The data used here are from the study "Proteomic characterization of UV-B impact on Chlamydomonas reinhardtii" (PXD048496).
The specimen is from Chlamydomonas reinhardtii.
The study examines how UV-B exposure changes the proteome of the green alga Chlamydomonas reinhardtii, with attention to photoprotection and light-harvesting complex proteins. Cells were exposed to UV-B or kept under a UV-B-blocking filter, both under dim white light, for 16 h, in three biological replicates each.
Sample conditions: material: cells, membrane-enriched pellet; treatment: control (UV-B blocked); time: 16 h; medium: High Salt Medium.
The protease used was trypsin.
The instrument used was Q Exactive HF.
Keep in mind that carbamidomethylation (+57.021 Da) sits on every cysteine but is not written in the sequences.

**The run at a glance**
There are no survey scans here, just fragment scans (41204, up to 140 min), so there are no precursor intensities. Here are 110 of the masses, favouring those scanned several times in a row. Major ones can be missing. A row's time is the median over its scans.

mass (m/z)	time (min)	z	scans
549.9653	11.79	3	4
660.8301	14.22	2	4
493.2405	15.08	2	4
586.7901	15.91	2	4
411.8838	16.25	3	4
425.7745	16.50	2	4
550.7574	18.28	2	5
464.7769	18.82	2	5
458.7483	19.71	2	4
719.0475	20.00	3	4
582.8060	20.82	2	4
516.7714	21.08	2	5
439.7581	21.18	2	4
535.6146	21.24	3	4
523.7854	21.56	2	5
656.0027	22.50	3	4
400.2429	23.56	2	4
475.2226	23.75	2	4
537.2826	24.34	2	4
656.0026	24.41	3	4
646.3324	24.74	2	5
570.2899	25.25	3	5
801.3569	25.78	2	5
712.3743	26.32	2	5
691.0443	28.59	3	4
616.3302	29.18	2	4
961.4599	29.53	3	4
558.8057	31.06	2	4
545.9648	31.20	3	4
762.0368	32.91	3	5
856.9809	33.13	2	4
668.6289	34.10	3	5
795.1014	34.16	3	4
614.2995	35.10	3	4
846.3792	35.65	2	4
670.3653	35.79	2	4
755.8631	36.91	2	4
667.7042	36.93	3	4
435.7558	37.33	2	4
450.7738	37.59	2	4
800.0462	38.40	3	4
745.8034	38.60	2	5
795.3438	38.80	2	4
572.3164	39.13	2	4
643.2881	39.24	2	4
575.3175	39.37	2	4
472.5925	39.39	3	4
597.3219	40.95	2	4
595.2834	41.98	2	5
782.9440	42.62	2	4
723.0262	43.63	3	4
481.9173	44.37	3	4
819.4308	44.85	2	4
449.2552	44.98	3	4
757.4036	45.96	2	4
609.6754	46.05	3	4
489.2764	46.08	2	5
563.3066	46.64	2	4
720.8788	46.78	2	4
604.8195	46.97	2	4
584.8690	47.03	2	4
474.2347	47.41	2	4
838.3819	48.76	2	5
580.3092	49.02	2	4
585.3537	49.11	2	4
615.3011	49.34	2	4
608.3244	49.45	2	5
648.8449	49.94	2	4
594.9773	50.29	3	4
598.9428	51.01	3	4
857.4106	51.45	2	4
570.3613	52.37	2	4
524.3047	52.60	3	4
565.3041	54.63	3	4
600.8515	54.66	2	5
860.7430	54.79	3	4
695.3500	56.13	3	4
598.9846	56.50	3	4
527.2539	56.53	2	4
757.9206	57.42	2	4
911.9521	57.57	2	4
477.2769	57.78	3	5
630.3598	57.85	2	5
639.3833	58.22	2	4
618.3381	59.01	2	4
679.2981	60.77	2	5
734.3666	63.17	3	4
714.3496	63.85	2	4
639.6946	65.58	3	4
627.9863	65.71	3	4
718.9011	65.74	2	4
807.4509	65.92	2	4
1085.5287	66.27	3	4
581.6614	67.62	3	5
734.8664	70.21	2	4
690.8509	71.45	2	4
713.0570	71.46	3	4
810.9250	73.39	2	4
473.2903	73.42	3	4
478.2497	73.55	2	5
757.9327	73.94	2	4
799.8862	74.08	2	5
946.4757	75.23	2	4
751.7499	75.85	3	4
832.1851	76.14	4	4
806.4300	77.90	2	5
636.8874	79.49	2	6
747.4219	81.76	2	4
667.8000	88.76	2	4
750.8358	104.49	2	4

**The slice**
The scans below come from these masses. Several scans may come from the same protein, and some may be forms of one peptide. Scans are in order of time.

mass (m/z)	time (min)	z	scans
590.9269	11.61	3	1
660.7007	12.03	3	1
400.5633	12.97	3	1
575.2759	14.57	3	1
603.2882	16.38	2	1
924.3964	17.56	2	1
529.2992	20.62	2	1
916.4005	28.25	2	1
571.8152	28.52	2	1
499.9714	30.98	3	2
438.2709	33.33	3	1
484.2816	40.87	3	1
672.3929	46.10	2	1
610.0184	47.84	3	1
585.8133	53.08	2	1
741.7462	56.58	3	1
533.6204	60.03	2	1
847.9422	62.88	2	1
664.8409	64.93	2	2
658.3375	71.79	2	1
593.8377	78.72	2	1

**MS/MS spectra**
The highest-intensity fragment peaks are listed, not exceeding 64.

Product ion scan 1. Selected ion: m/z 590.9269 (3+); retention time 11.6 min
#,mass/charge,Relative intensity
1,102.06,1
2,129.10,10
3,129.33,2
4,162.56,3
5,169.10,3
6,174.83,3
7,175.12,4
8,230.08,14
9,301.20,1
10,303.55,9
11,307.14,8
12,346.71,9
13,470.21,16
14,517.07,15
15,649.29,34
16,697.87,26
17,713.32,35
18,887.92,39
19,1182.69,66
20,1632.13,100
Ion assignments:
* 307.14 = y2 +CK
* 470.21 = y3 +Y
* 713.32 = y5 +DK
* 649.29 = y10++
* 129.10 = y1-H2O
* 102.06 = Imm-E
Ranking:
  INDMPDDEKDKYCK 0.90

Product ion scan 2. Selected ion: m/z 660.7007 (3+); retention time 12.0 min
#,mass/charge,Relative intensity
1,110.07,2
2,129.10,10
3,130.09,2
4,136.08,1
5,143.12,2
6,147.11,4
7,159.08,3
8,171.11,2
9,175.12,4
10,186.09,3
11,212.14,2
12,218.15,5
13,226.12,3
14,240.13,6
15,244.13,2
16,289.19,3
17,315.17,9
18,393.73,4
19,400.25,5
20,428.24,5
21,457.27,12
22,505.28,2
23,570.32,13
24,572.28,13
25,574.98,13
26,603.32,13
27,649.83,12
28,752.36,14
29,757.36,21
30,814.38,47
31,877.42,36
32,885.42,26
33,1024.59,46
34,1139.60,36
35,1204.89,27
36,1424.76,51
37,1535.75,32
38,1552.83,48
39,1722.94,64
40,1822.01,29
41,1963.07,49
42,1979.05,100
Ion assignments:
* 147.11 = y1 +K
* 218.15 = y2 +A
* 289.19 = y3 +A
* 457.27 = y5 +PA
* 1024.59 = y10
* 1139.60 = y11 +N(deam)
* 570.32 = y11++
* 1424.76 = y14 +DAV
* 1552.83 = y15 +K
* 1722.94 = y17 +GL
* 1822.01 = y18 +V
* 159.08 = b2 +AS
* 315.17 = b4 +VG
* 428.24 = b5 +L
* 129.10 = y1-H2O
* 130.09 = y1-NH3
* 240.13 = b3-H2O
* 400.25 = a5
* 143.12 = GL-CO internal
* 171.11 = GL internal
* 244.13 = KD internal
Ranking:
  ASVGLKDAVN(deam)GREPKPAAAK 0.99

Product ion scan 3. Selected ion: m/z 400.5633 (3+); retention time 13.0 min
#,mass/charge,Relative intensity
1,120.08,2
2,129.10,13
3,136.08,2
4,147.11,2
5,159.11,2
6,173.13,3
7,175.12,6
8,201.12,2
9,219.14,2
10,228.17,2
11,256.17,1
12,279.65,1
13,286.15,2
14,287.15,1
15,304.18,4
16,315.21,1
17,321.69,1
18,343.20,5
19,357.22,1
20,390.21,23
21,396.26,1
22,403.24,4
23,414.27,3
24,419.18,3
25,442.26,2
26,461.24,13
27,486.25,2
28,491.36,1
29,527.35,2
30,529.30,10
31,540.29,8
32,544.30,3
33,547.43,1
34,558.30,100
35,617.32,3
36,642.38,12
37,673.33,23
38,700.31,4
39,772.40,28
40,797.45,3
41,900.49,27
Ion assignments:
* 175.12 = y1 +R
* 390.21 = y3 +SQ
* 461.24 = y4 +A
* 558.30 = y5 +P
* 279.65 = y5++
* 673.33 = y6 +D
* 772.40 = y7 +V
* 900.49 = y8 +K
* 201.12 = b2 +LS
* 527.35 = b5 +VKV
* 642.38 = b6 +D
* 321.69 = b6++
* 286.15 = y2-NH3
* 540.29 = y5-H2O
* 173.13 = a2
* 228.17 = VK internal
* 343.20 = KVD internal
* 414.27 = SVKV internal
* 442.26 = VKVD internal
Ranking:
  LSVKVDPASQR 0.99

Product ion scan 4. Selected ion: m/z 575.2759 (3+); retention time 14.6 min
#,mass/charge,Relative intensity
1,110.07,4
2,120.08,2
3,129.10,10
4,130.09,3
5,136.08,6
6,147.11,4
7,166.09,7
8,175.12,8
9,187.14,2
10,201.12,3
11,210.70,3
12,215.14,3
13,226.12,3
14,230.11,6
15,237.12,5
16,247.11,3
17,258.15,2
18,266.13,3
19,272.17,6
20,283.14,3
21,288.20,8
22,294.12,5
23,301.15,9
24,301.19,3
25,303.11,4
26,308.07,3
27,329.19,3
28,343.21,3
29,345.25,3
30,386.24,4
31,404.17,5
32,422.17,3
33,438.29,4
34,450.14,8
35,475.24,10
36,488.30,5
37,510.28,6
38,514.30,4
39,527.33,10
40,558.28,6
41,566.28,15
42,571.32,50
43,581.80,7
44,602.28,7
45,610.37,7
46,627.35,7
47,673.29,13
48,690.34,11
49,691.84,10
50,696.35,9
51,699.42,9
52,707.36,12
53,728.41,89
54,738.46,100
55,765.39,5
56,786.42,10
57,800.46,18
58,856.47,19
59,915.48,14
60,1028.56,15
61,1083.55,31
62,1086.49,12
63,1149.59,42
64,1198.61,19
Ion assignments:
* 175.12 = y1 +R
* 288.20 = y2 +I
* 514.30 = y4 +PE
* 571.32 = y5 +G
* 699.42 = y6 +K
* 800.46 = y7 +T
* 915.48 = y8 +D
* 1028.56 = y9 +L
* 247.11 = b2 +VM(ox)
Ranking:
  VM(ox)CAAM(ox)LDTKGPEIR 0.99

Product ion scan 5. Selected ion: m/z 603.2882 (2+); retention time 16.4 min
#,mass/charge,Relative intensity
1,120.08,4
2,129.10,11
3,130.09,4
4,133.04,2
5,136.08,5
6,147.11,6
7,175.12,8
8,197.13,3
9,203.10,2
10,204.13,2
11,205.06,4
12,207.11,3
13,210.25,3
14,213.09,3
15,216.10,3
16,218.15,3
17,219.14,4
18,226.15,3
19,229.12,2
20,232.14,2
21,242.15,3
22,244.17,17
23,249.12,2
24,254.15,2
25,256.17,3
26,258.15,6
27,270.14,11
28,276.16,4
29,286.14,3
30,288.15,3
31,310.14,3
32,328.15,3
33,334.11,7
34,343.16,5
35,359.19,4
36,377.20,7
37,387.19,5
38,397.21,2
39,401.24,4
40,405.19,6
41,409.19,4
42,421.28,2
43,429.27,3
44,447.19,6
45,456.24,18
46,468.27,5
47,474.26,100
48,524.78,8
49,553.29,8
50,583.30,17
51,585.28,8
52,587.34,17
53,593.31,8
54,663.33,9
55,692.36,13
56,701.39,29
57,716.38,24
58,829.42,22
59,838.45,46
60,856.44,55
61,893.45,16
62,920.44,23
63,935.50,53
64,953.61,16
Ion assignments:
* 147.11 = y1 +K
* 276.16 = y2 +E
* 377.20 = y3 +T
* 474.26 = y4 +P
* 587.34 = y5 +I
* 716.38 = y6 +E
* 920.44 = y8 +GM(ox)
* 343.16 = b4
* 129.10 = y1-H2O
* 130.09 = y1-NH3
* 359.19 = y3-H2O
* 456.24 = y4-H2O
* 856.44 = y8-CH4SO
* 258.15 = a3
* 310.14 = PTE-H2O internal
* 328.15 = PTE internal
* 334.11 = GM(ox)E internal
* 447.19 = LGM(ox)E internal
Ranking:
  GDLGM(ox)EIPTEK 0.99

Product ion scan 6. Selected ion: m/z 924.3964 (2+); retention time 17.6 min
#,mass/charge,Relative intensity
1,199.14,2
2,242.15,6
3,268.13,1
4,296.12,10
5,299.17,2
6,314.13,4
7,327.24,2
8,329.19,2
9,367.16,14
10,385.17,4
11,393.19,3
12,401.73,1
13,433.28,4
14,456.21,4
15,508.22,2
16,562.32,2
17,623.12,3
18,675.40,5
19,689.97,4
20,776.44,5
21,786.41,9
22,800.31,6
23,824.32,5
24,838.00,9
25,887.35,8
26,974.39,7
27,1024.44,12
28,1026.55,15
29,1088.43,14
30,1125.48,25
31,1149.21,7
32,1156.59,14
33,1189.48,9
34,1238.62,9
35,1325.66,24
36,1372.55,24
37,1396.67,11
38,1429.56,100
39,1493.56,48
Ion assignments:
* 393.19 = y3 +M(ox)AR
* 508.22 = y4 +D
* 887.35 = y7 +SYE
* 974.39 = y8 +S
* 1088.43 = y9 +N
* 1189.48 = y10 +T
* 1493.56 = y13 +GSC
* 242.15 = b3 +AGL
* 329.19 = y3-CH4SO
* 1024.44 = y9-CH4SO
* 1125.48 = y10-CH4SO
* 1429.56 = y13-CH4SO
Ranking:
  AGLIGSCTNSSYEDM(ox)AR 0.99

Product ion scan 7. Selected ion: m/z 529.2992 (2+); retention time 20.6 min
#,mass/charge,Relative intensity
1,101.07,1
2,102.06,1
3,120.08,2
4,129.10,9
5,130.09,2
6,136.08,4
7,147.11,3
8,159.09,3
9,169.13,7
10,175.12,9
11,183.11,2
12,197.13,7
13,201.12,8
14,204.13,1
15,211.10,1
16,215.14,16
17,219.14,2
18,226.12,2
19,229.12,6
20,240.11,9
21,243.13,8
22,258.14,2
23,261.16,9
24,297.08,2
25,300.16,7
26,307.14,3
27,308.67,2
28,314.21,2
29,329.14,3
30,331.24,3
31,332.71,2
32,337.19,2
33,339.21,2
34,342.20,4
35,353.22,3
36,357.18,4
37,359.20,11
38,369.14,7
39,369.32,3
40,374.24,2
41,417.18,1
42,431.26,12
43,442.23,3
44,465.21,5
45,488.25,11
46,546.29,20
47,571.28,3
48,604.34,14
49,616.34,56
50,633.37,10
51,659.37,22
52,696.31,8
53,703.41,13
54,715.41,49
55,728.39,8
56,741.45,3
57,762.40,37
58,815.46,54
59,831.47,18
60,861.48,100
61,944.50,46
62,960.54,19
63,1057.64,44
Ion assignments:
* 147.11 = y1 +K
* 261.16 = y2 +N
* 374.24 = y3 +I
* 431.26 = y4 +G
* 546.29 = y5 +D
* 659.37 = y6 +I
* 815.46 = y8 +GV
* 944.50 = y9 +E
* 243.13 = b2 +IE
* 300.16 = b3 +G
* 129.10 = y1-H2O
* 130.09 = y1-NH3
* 215.14 = a2
* 102.06 = Imm-E
Ranking:
  IEGVIDGINK 0.99

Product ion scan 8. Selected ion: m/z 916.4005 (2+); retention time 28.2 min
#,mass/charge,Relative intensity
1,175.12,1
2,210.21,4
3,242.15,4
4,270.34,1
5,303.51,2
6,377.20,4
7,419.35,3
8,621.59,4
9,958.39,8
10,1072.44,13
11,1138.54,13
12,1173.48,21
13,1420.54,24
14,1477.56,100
Against scan 6, the neutral mass is about 15.99 Da lighter. Recurring here: scan 6's b3. Shifted by that mass: that scan's y3 to 377.20, y8 to 958.39, y9 to 1072.44, y10 to 1173.48, y13 to 1477.56.
Ion assignments:
* 175.12 = y1 +R
* 377.20 = y3 +MA
* 958.39 = y8
* 1072.44 = y9 +N
* 1173.48 = y10 +T
* 1420.54 = y12 +SC
* 1477.56 = y13 +G
* 242.15 = b3 +AGL
Ranking:
  AGLIGSCTNSSYEDMAR 0.99

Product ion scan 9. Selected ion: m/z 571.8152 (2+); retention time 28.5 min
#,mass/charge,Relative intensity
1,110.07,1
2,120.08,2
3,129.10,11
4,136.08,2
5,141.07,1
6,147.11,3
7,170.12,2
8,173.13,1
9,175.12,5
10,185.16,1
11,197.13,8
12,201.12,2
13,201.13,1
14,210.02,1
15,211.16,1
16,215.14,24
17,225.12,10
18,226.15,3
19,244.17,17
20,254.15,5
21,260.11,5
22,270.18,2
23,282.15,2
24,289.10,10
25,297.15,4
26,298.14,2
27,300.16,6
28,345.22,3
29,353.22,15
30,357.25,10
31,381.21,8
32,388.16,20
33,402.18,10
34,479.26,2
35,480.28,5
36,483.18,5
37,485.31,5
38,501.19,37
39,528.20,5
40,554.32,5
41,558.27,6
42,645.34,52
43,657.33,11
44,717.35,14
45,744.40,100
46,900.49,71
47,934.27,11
Ion assignments:
* 147.11 = y1 +K
* 244.17 = y2 +P
* 357.25 = y3 +L
* 485.31 = y4 +Q
* 645.34 = y5 +C
* 744.40 = y6 +V
* 900.49 = y8 +GV
* 300.16 = b3 +ELG
* 129.10 = y1-H2O
* 226.15 = y2-H2O
* 225.12 = b2-H2O
* 282.15 = b3-H2O
* 381.21 = b4-H2O
* 480.28 = b5-H2O
* 215.14 = a2
* 260.11 = VC internal
* 270.18 = LGV internal
* 289.10 = CQ internal
* 388.16 = VCQ internal
* 402.18 = CQL internal
Ranking:
  ELGVVCQLPK 0.99

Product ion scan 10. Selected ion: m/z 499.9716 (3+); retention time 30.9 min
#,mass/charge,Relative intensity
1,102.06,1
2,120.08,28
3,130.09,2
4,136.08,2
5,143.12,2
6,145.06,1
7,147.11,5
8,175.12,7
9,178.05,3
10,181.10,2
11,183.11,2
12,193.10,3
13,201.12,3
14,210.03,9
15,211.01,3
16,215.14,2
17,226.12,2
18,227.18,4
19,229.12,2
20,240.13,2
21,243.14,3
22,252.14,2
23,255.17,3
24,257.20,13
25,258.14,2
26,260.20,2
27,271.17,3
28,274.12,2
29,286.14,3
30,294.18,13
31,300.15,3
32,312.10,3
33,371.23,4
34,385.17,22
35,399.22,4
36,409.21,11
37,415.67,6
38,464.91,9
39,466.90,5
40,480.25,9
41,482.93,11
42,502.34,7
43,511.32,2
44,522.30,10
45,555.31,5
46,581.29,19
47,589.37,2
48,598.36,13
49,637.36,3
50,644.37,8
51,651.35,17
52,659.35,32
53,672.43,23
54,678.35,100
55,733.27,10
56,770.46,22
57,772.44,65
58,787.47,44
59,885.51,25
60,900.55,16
Ion assignments:
* 147.11 = y1 +K
* 260.20 = y2 +L
* 502.34 = y4 +NK
* 672.43 = y6 +GI
* 787.47 = y7 +D
* 900.55 = y8 +I
* 598.36 = b6
* 130.09 = y1-NH3
* 183.11 = b2-NH3
* 102.06 = Imm-E
Ranking:
  AKIEGVIDGINKLK 0.90

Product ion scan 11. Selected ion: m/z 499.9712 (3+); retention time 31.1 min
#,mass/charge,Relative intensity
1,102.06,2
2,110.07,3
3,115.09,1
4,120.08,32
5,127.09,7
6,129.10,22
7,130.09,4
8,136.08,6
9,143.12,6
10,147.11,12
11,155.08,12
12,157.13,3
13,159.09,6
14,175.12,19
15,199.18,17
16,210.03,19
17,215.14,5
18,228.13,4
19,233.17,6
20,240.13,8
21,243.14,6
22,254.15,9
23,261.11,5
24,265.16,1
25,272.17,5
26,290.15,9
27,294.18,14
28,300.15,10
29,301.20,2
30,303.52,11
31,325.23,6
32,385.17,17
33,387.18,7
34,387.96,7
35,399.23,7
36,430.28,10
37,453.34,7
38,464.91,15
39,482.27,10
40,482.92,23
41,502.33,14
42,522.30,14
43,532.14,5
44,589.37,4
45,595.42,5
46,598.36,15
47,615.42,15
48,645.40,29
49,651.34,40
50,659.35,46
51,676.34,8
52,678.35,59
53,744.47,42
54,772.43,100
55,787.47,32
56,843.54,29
The same precursor as scan 10 and at about the same time. Shared peaks include scan 10's b6, y1, y4 and y7.
Ion assignments:
* 147.11 = y1 +K
* 502.33 = y4 +NKL
* 615.42 = y5 +I
* 787.47 = y7 +DG
* 598.36 = b6
* 129.10 = y1-H2O
* 130.09 = y1-NH3
* 102.06 = Imm-E
Ranking:
  AKIEGVIDGINKLK 0.90

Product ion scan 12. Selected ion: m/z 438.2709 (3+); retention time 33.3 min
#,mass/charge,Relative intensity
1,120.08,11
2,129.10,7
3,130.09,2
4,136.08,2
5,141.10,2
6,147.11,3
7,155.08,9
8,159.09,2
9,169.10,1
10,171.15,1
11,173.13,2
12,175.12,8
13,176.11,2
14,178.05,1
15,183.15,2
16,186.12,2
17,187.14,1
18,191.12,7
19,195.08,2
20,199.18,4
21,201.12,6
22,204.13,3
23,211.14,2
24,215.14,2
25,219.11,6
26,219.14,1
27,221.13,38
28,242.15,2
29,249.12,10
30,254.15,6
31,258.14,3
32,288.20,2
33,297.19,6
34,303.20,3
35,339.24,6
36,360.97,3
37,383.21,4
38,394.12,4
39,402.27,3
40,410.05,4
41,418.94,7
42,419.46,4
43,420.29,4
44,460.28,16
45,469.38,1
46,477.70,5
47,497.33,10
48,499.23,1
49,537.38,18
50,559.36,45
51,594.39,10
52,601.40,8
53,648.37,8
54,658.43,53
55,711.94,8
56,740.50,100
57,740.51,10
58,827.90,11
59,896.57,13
Ion assignments:
* 147.11 = y1 +K
* 204.13 = y2 +G
* 303.20 = y3 +V
* 402.27 = y4 +V
* 740.51 = y7 +PLK
* 420.29 = y8++ +V
* 497.33 = y10++ +PG
* 249.12 = b2 +TF
* 129.10 = y1-H2O
* 130.09 = y1-NH3
* 186.12 = y2-H2O
* 221.13 = a2
* 120.08 = Imm-F
Ranking:
  TFAPGVPLKVVGK 0.99

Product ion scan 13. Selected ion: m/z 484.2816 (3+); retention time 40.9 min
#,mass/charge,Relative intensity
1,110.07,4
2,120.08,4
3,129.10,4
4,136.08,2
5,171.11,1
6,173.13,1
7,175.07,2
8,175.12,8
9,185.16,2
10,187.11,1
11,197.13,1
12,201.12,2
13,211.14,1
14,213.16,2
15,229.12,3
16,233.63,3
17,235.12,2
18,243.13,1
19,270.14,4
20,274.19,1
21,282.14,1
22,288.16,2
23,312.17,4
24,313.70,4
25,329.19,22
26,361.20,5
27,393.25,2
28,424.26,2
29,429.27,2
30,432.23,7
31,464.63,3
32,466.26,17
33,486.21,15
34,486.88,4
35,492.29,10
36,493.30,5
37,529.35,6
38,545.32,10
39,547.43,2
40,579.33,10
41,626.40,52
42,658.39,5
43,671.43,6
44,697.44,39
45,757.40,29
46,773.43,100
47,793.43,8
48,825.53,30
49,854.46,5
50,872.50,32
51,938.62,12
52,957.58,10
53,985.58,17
Ion assignments:
* 175.12 = y1 +R
* 329.19 = y3 +PG
* 466.26 = y4 +H
* 233.63 = y4++
* 579.33 = y5 +L
* 793.43 = y7 +DV
* 432.23 = b3 +RQF
* 545.32 = b4 +I
* 773.43 = b6 +ID
* 872.50 = b7 +V
* 985.58 = b8 +L
* 312.17 = y3-NH3
* 957.58 = a8
* 185.16 = VL-CO internal
* 201.12 = ID-CO internal
* 213.16 = VL internal
* 229.12 = ID internal
* 110.07 = Imm-H
* 120.08 = Imm-F
Ranking:
  RQFIIDVLHPGR 0.99

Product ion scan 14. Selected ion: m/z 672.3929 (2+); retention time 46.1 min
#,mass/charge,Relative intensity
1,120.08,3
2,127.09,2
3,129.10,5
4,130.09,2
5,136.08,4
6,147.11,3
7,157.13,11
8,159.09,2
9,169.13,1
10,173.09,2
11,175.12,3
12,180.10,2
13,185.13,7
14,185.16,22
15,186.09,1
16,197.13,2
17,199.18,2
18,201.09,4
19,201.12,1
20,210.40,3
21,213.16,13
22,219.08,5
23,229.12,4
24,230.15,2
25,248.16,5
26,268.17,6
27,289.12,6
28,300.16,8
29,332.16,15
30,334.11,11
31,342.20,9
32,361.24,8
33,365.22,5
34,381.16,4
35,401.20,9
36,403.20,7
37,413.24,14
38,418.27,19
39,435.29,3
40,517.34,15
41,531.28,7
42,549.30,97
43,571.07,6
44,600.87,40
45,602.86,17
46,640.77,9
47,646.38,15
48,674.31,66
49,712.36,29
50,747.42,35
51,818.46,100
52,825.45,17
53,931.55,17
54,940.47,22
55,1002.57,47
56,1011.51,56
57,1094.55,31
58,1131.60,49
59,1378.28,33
Ion assignments:
* 147.11 = y1 +K
* 248.16 = y2 +T
* 361.24 = y3 +L
* 418.27 = y4 +G
* 517.34 = y5 +V
* 646.38 = y6 +E
* 747.42 = y7 +T
* 818.46 = y8 +A
* 931.55 = y9 +I
* 1002.57 = y10 +A
* 213.16 = b2 +LV
* 342.20 = b3 +E
* 413.24 = b4 +A
* 129.10 = y1-H2O
* 130.09 = y1-NH3
* 230.15 = y2-H2O
* 365.22 = y7-H2O++
* 185.16 = a2
* 300.16 = VEA internal
Ranking:
  LVEAIATEVGLTK 0.99
Probable co-eluting peptide: AIM(ox)ADLYPSFAK, 2+, precursor 671.84. Ions: b2 185.13, b3 332.16, b4 403.20, y5 549.30, y6 712.36, y7 825.45, y8 940.47, y9 1011.51

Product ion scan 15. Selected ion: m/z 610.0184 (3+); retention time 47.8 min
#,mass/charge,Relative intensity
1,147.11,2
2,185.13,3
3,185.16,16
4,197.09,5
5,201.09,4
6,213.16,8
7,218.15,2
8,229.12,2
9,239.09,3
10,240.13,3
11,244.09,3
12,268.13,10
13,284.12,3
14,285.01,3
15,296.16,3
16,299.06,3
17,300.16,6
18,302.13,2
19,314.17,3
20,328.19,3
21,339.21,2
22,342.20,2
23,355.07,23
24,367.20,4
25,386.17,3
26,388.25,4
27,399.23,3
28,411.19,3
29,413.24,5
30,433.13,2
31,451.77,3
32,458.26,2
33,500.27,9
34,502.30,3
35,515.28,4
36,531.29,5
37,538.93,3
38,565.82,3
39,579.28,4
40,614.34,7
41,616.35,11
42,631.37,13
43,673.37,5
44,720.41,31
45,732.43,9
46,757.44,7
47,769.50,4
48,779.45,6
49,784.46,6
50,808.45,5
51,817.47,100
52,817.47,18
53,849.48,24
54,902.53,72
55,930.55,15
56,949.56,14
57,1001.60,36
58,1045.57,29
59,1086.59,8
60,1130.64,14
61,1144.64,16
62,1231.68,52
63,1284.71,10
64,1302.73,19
Relative to scan 14, the neutral mass is about 484.26 Da heavier. Shared peaks include that scan's b2, b3, b4 and y1. Shifted by that mass: that scan's y2 to 732.43 (y7 here), y4 to 902.53 (y9 here), y5 to 1001.60 (y10 here), y6 to 1130.64 (y11 here), y7 to 1231.68 (y12 here).
Ion assignments:
* 147.11 = y1 +K
* 218.15 = y2 +A
* 388.25 = y4 +VA
* 631.37 = y6 +KD
* 732.43 = y7 +T
* 902.53 = y9 +GL
* 451.77 = y9++
* 1001.60 = y10 +V
* 1130.64 = y11 +E
* 565.82 = y11++
* 1231.68 = y12 +T
* 616.35 = y12++
* 1302.73 = y13 +A
* 808.45 = y16++ +EAI
* 213.16 = b2 +LV
* 342.20 = b3 +E
* 413.24 = b4 +A
* 614.34 = y6-NH3
* 1284.71 = y13-H2O
* 185.16 = a2
* 185.13 = AI internal
* 201.09 = EA internal
* 229.12 = VE internal
* 284.12 = ATE-H2O internal
* 296.16 = EAI-H2O internal
* 300.16 = VEA internal
* 302.13 = ATE internal
* 314.17 = EAI internal
* 458.26 = LTKD internal
Ranking:
  LVEAIATEVGLTKDVAAK 0.99
Probable co-eluting peptide: AAQDIALVDLPPTHPIR, 3+, precursor 609.68. Ions: b4 386.17, y6 720.41, y7 817.47, y8 930.55, y9 1045.57, y10 1144.64

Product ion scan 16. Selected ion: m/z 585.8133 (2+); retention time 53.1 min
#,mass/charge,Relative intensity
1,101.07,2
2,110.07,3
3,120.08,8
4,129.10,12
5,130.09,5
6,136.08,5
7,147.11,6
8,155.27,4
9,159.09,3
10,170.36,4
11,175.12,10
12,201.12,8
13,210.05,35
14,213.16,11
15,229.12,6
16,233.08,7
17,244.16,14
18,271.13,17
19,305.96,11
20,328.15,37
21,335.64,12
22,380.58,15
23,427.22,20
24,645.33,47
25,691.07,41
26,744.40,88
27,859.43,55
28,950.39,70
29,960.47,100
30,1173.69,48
Compared with scan 9, the neutral mass is about 28.00 Da heavier. Recurring here: that scan's y1, y2, y5 and y6. Moved by the same mass: that scan's b3 to 328.15.
Ion assignments:
* 147.11 = y1 +K
* 244.16 = y2 +P
* 645.33 = y5 +CQL
* 744.40 = y6 +V
* 271.13 = b2 +(fo)-EL
* 328.15 = b3 +G
* 427.22 = b4 +V
* 129.10 = y1-H2O
* 130.09 = y1-NH3
* 101.07 = Imm-Q
Ranking:
  (fo)-ELGVVCQLPK 0.90

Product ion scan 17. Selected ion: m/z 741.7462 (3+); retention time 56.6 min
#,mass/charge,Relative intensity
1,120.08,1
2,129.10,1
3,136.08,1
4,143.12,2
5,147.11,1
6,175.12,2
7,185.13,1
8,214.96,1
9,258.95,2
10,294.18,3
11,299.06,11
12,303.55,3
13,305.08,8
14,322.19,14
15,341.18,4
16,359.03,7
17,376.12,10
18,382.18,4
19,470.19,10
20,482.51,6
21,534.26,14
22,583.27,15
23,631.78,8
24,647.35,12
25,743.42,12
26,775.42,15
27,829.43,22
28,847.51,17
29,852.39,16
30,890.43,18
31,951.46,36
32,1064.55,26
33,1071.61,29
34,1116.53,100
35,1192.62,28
Ion assignments:
* 147.11 = y1 +K
* 294.18 = y2 +F
* 847.51 = y8
* 1064.55 = b11
* 1192.62 = b12 +Q
* 129.10 = y1-H2O
* 382.18 = b8-H2O++
* 120.08 = Imm-F
Ranking:
  (pyro)-QGRNPSTGAVLQIAASKAPVFK 0.90

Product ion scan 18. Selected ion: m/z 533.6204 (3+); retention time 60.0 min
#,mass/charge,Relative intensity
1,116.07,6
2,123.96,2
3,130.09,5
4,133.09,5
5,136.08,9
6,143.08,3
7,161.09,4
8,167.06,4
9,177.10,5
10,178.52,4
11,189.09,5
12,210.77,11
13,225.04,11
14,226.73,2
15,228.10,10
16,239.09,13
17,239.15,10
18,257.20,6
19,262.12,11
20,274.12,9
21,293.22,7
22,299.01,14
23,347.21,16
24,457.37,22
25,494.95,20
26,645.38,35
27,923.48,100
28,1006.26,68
Ion assignments:
* 645.38 = y6
* 923.48 = y8 +YD
* 189.09 = b2 +ST
* 130.09 = y1-NH3
* 228.10 = b3-H2O
* 161.09 = a2
* 143.08 = AA internal
* 262.12 = GFG internal
* 136.08 = Imm-Y
Ranking:
  STGFGLIYDDLKAAK 0.60

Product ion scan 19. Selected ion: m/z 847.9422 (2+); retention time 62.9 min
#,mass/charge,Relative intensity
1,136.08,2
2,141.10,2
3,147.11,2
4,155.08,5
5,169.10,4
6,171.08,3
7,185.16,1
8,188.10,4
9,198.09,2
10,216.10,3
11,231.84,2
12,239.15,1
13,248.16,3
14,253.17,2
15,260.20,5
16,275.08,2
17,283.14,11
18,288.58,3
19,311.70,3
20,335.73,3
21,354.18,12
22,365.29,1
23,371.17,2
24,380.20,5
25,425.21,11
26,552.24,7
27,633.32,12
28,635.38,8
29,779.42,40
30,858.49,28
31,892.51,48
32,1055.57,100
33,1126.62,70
Ion assignments:
* 147.11 = y1 +K
* 260.20 = y2 +L
* 635.38 = y5 +FEV
* 892.51 = y8 +LGS
* 1055.57 = y9 +Y
* 1126.62 = y10 +A
* 216.10 = b2 +NT
* 198.09 = b2-H2O
* 552.24 = b6-NH3
* 188.10 = a2
* 141.10 = PA-CO internal
* 169.10 = PA internal
* 283.14 = PAN internal
* 354.18 = PANA internal
* 425.21 = PANAA internal
* 136.08 = Imm-Y
Ranking:
  NTPANAAYLGSFEVLK 0.99

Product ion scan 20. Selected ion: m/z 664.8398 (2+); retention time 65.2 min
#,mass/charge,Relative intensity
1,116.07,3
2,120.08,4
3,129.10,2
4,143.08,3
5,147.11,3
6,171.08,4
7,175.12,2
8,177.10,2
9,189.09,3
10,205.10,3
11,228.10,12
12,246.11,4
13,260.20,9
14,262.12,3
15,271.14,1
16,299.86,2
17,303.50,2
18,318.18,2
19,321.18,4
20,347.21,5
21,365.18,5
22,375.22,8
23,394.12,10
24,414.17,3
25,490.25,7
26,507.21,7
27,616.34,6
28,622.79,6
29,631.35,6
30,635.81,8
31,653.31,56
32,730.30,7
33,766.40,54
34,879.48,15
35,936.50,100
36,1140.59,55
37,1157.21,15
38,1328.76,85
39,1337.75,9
Ion assignments:
* 147.11 = y1 +K
* 260.20 = y2 +L
* 375.22 = y3 +D
* 490.25 = y4 +D
* 653.31 = y5 +Y
* 766.40 = y6 +I
* 879.48 = y7 +L
* 936.50 = y8 +G
* 1140.59 = y10 +GF
* 189.09 = b2 +ST
* 246.11 = b3 +G
* 129.10 = y1-H2O
* 171.08 = b2-H2O
* 228.10 = b3-H2O
* 177.10 = GF-CO internal
* 205.10 = GF internal
* 262.12 = GFG internal
* 318.18 = FGL internal
* 394.12 = YDD internal
* 507.21 = IYDD internal
* 120.08 = Imm-F
Ranking:
  STGFGLIYDDLK 0.99

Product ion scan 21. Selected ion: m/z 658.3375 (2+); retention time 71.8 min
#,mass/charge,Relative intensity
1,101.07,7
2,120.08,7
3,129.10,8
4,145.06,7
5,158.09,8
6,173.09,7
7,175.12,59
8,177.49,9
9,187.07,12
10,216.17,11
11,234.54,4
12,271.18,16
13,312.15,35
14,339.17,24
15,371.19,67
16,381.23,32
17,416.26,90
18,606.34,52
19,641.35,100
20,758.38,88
Ion assignments: no ion series assigned
Ranking: not identified

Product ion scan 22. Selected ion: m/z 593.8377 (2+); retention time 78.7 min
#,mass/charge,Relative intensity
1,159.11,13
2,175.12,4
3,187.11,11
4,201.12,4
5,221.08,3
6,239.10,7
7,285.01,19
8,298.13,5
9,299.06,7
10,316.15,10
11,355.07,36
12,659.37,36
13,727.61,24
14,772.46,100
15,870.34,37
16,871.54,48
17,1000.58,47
Ion assignments:
* 175.12 = y1 +R
* 659.37 = y5
* 772.46 = y6 +L
* 871.54 = y7 +V
* 1000.58 = y8 +E
* 187.11 = b2 +SV
* 316.15 = b3 +E
* 159.11 = a2
Ranking:
  SVEVLEELLR 0.99

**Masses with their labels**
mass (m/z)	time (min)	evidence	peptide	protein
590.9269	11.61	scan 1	INDMPDDEKDKYCK	Obg-like ATPase 1 (A8I495)
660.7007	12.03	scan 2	ASVGLKDAVN(deam)GREPKPAAAK	Uncharacterized protein (A0A2K3DPX1)
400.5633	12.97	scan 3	LSVKVDPASQR	Aconitate hydratase, mitochondrial (A0A2K3E7I5)
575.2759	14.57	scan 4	VM(ox)CAAM(ox)LDTKGPEIR	Pyruvate kinase (A8IVR6)
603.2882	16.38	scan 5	GDLGM(ox)EIPTEK	Pyruvate kinase (A8IVR6)
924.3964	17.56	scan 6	AGLIGSCTNSSYEDM(ox)AR	Aconitate hydratase, mitochondrial (A0A2K3E7I5)
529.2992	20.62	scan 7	IEGVIDGINK	Obg-like ATPase 1 (A8I495)
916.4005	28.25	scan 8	AGLIGSCTNSSYEDMAR	Aconitate hydratase, mitochondrial (A0A2K3E7I5)
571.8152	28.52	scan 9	ELGVVCQLPK	Obg-like ATPase 1 (A8I495)
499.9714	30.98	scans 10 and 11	AKIEGVIDGINKLK	Obg-like ATPase 1 (A8I495)
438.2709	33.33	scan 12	TFAPGVPLKVVGK	Aconitate hydratase, mitochondrial (A0A2K3E7I5)
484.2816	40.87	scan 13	RQFIIDVLHPGR	40S ribosomal protein S24 (A8I0I1)
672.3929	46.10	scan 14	LVEAIATEVGLTK	Uncharacterized protein (A0A2K3DPX1)
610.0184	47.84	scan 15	LVEAIATEVGLTKDVAAK	Uncharacterized protein (A0A2K3DPX1)
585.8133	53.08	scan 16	(fo)-ELGVVCQLPK	Obg-like ATPase 1 (A8I495)
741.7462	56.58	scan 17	(pyro)-QGRNPSTGAVLQIAASKAPVFK	Uncharacterized protein (A0A2K3DPX1)
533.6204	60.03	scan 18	STGFGLIYDDLKAAK (uncertain)	40S ribosomal protein S24 (A8I0I1), if the peptide is right
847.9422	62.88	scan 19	NTPANAAYLGSFEVLK	Mitochondrial carrier protein (A0A2K3DQJ3)
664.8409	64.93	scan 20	STGFGLIYDDLK	40S ribosomal protein S24 (A8I0I1)
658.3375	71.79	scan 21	not assigned	-
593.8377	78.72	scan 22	SVEVLEELLR	Pyruvate kinase (A8IVR6)

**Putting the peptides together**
- Scans 1, 7, 9, 10, 11 and 16: 4 peptides of Obg-like ATPase 1 (CHLRE_02g104900v5, A8I495). These scans cover residues 157-170 and 267-290 of its 391 residues.
- Scans 2, 14, 15 and 17: 4 peptides of Uncharacterized protein (CHLRE_06g285401v5, A0A2K3DPX1). These scans cover residues 44-61 and 97-138 of its 178 residues.
- Scans 3, 6, 8 and 12: 3 peptides of Aconitate hydratase, mitochondrial (CHLRE_01g042750v5, A0A2K3E7I5). These scans cover residues 420-436, 598-608 and 775-787 of its 828 residues.
- Scans 4, 5 and 22: 3 peptides of Pyruvate kinase (CHLRE_12g533550v5, A8IVR6). These scans cover residues 32-41, 75-89 and 263-273 of its 508 residues.
- Scans 13 and 20: 2 peptides of 40S ribosomal protein S24 (CHLRE_10g456200v5, A8I0I1). These scans cover residues 22-33 and 71-82 of its 131 residues. Scan 18 may belong here too.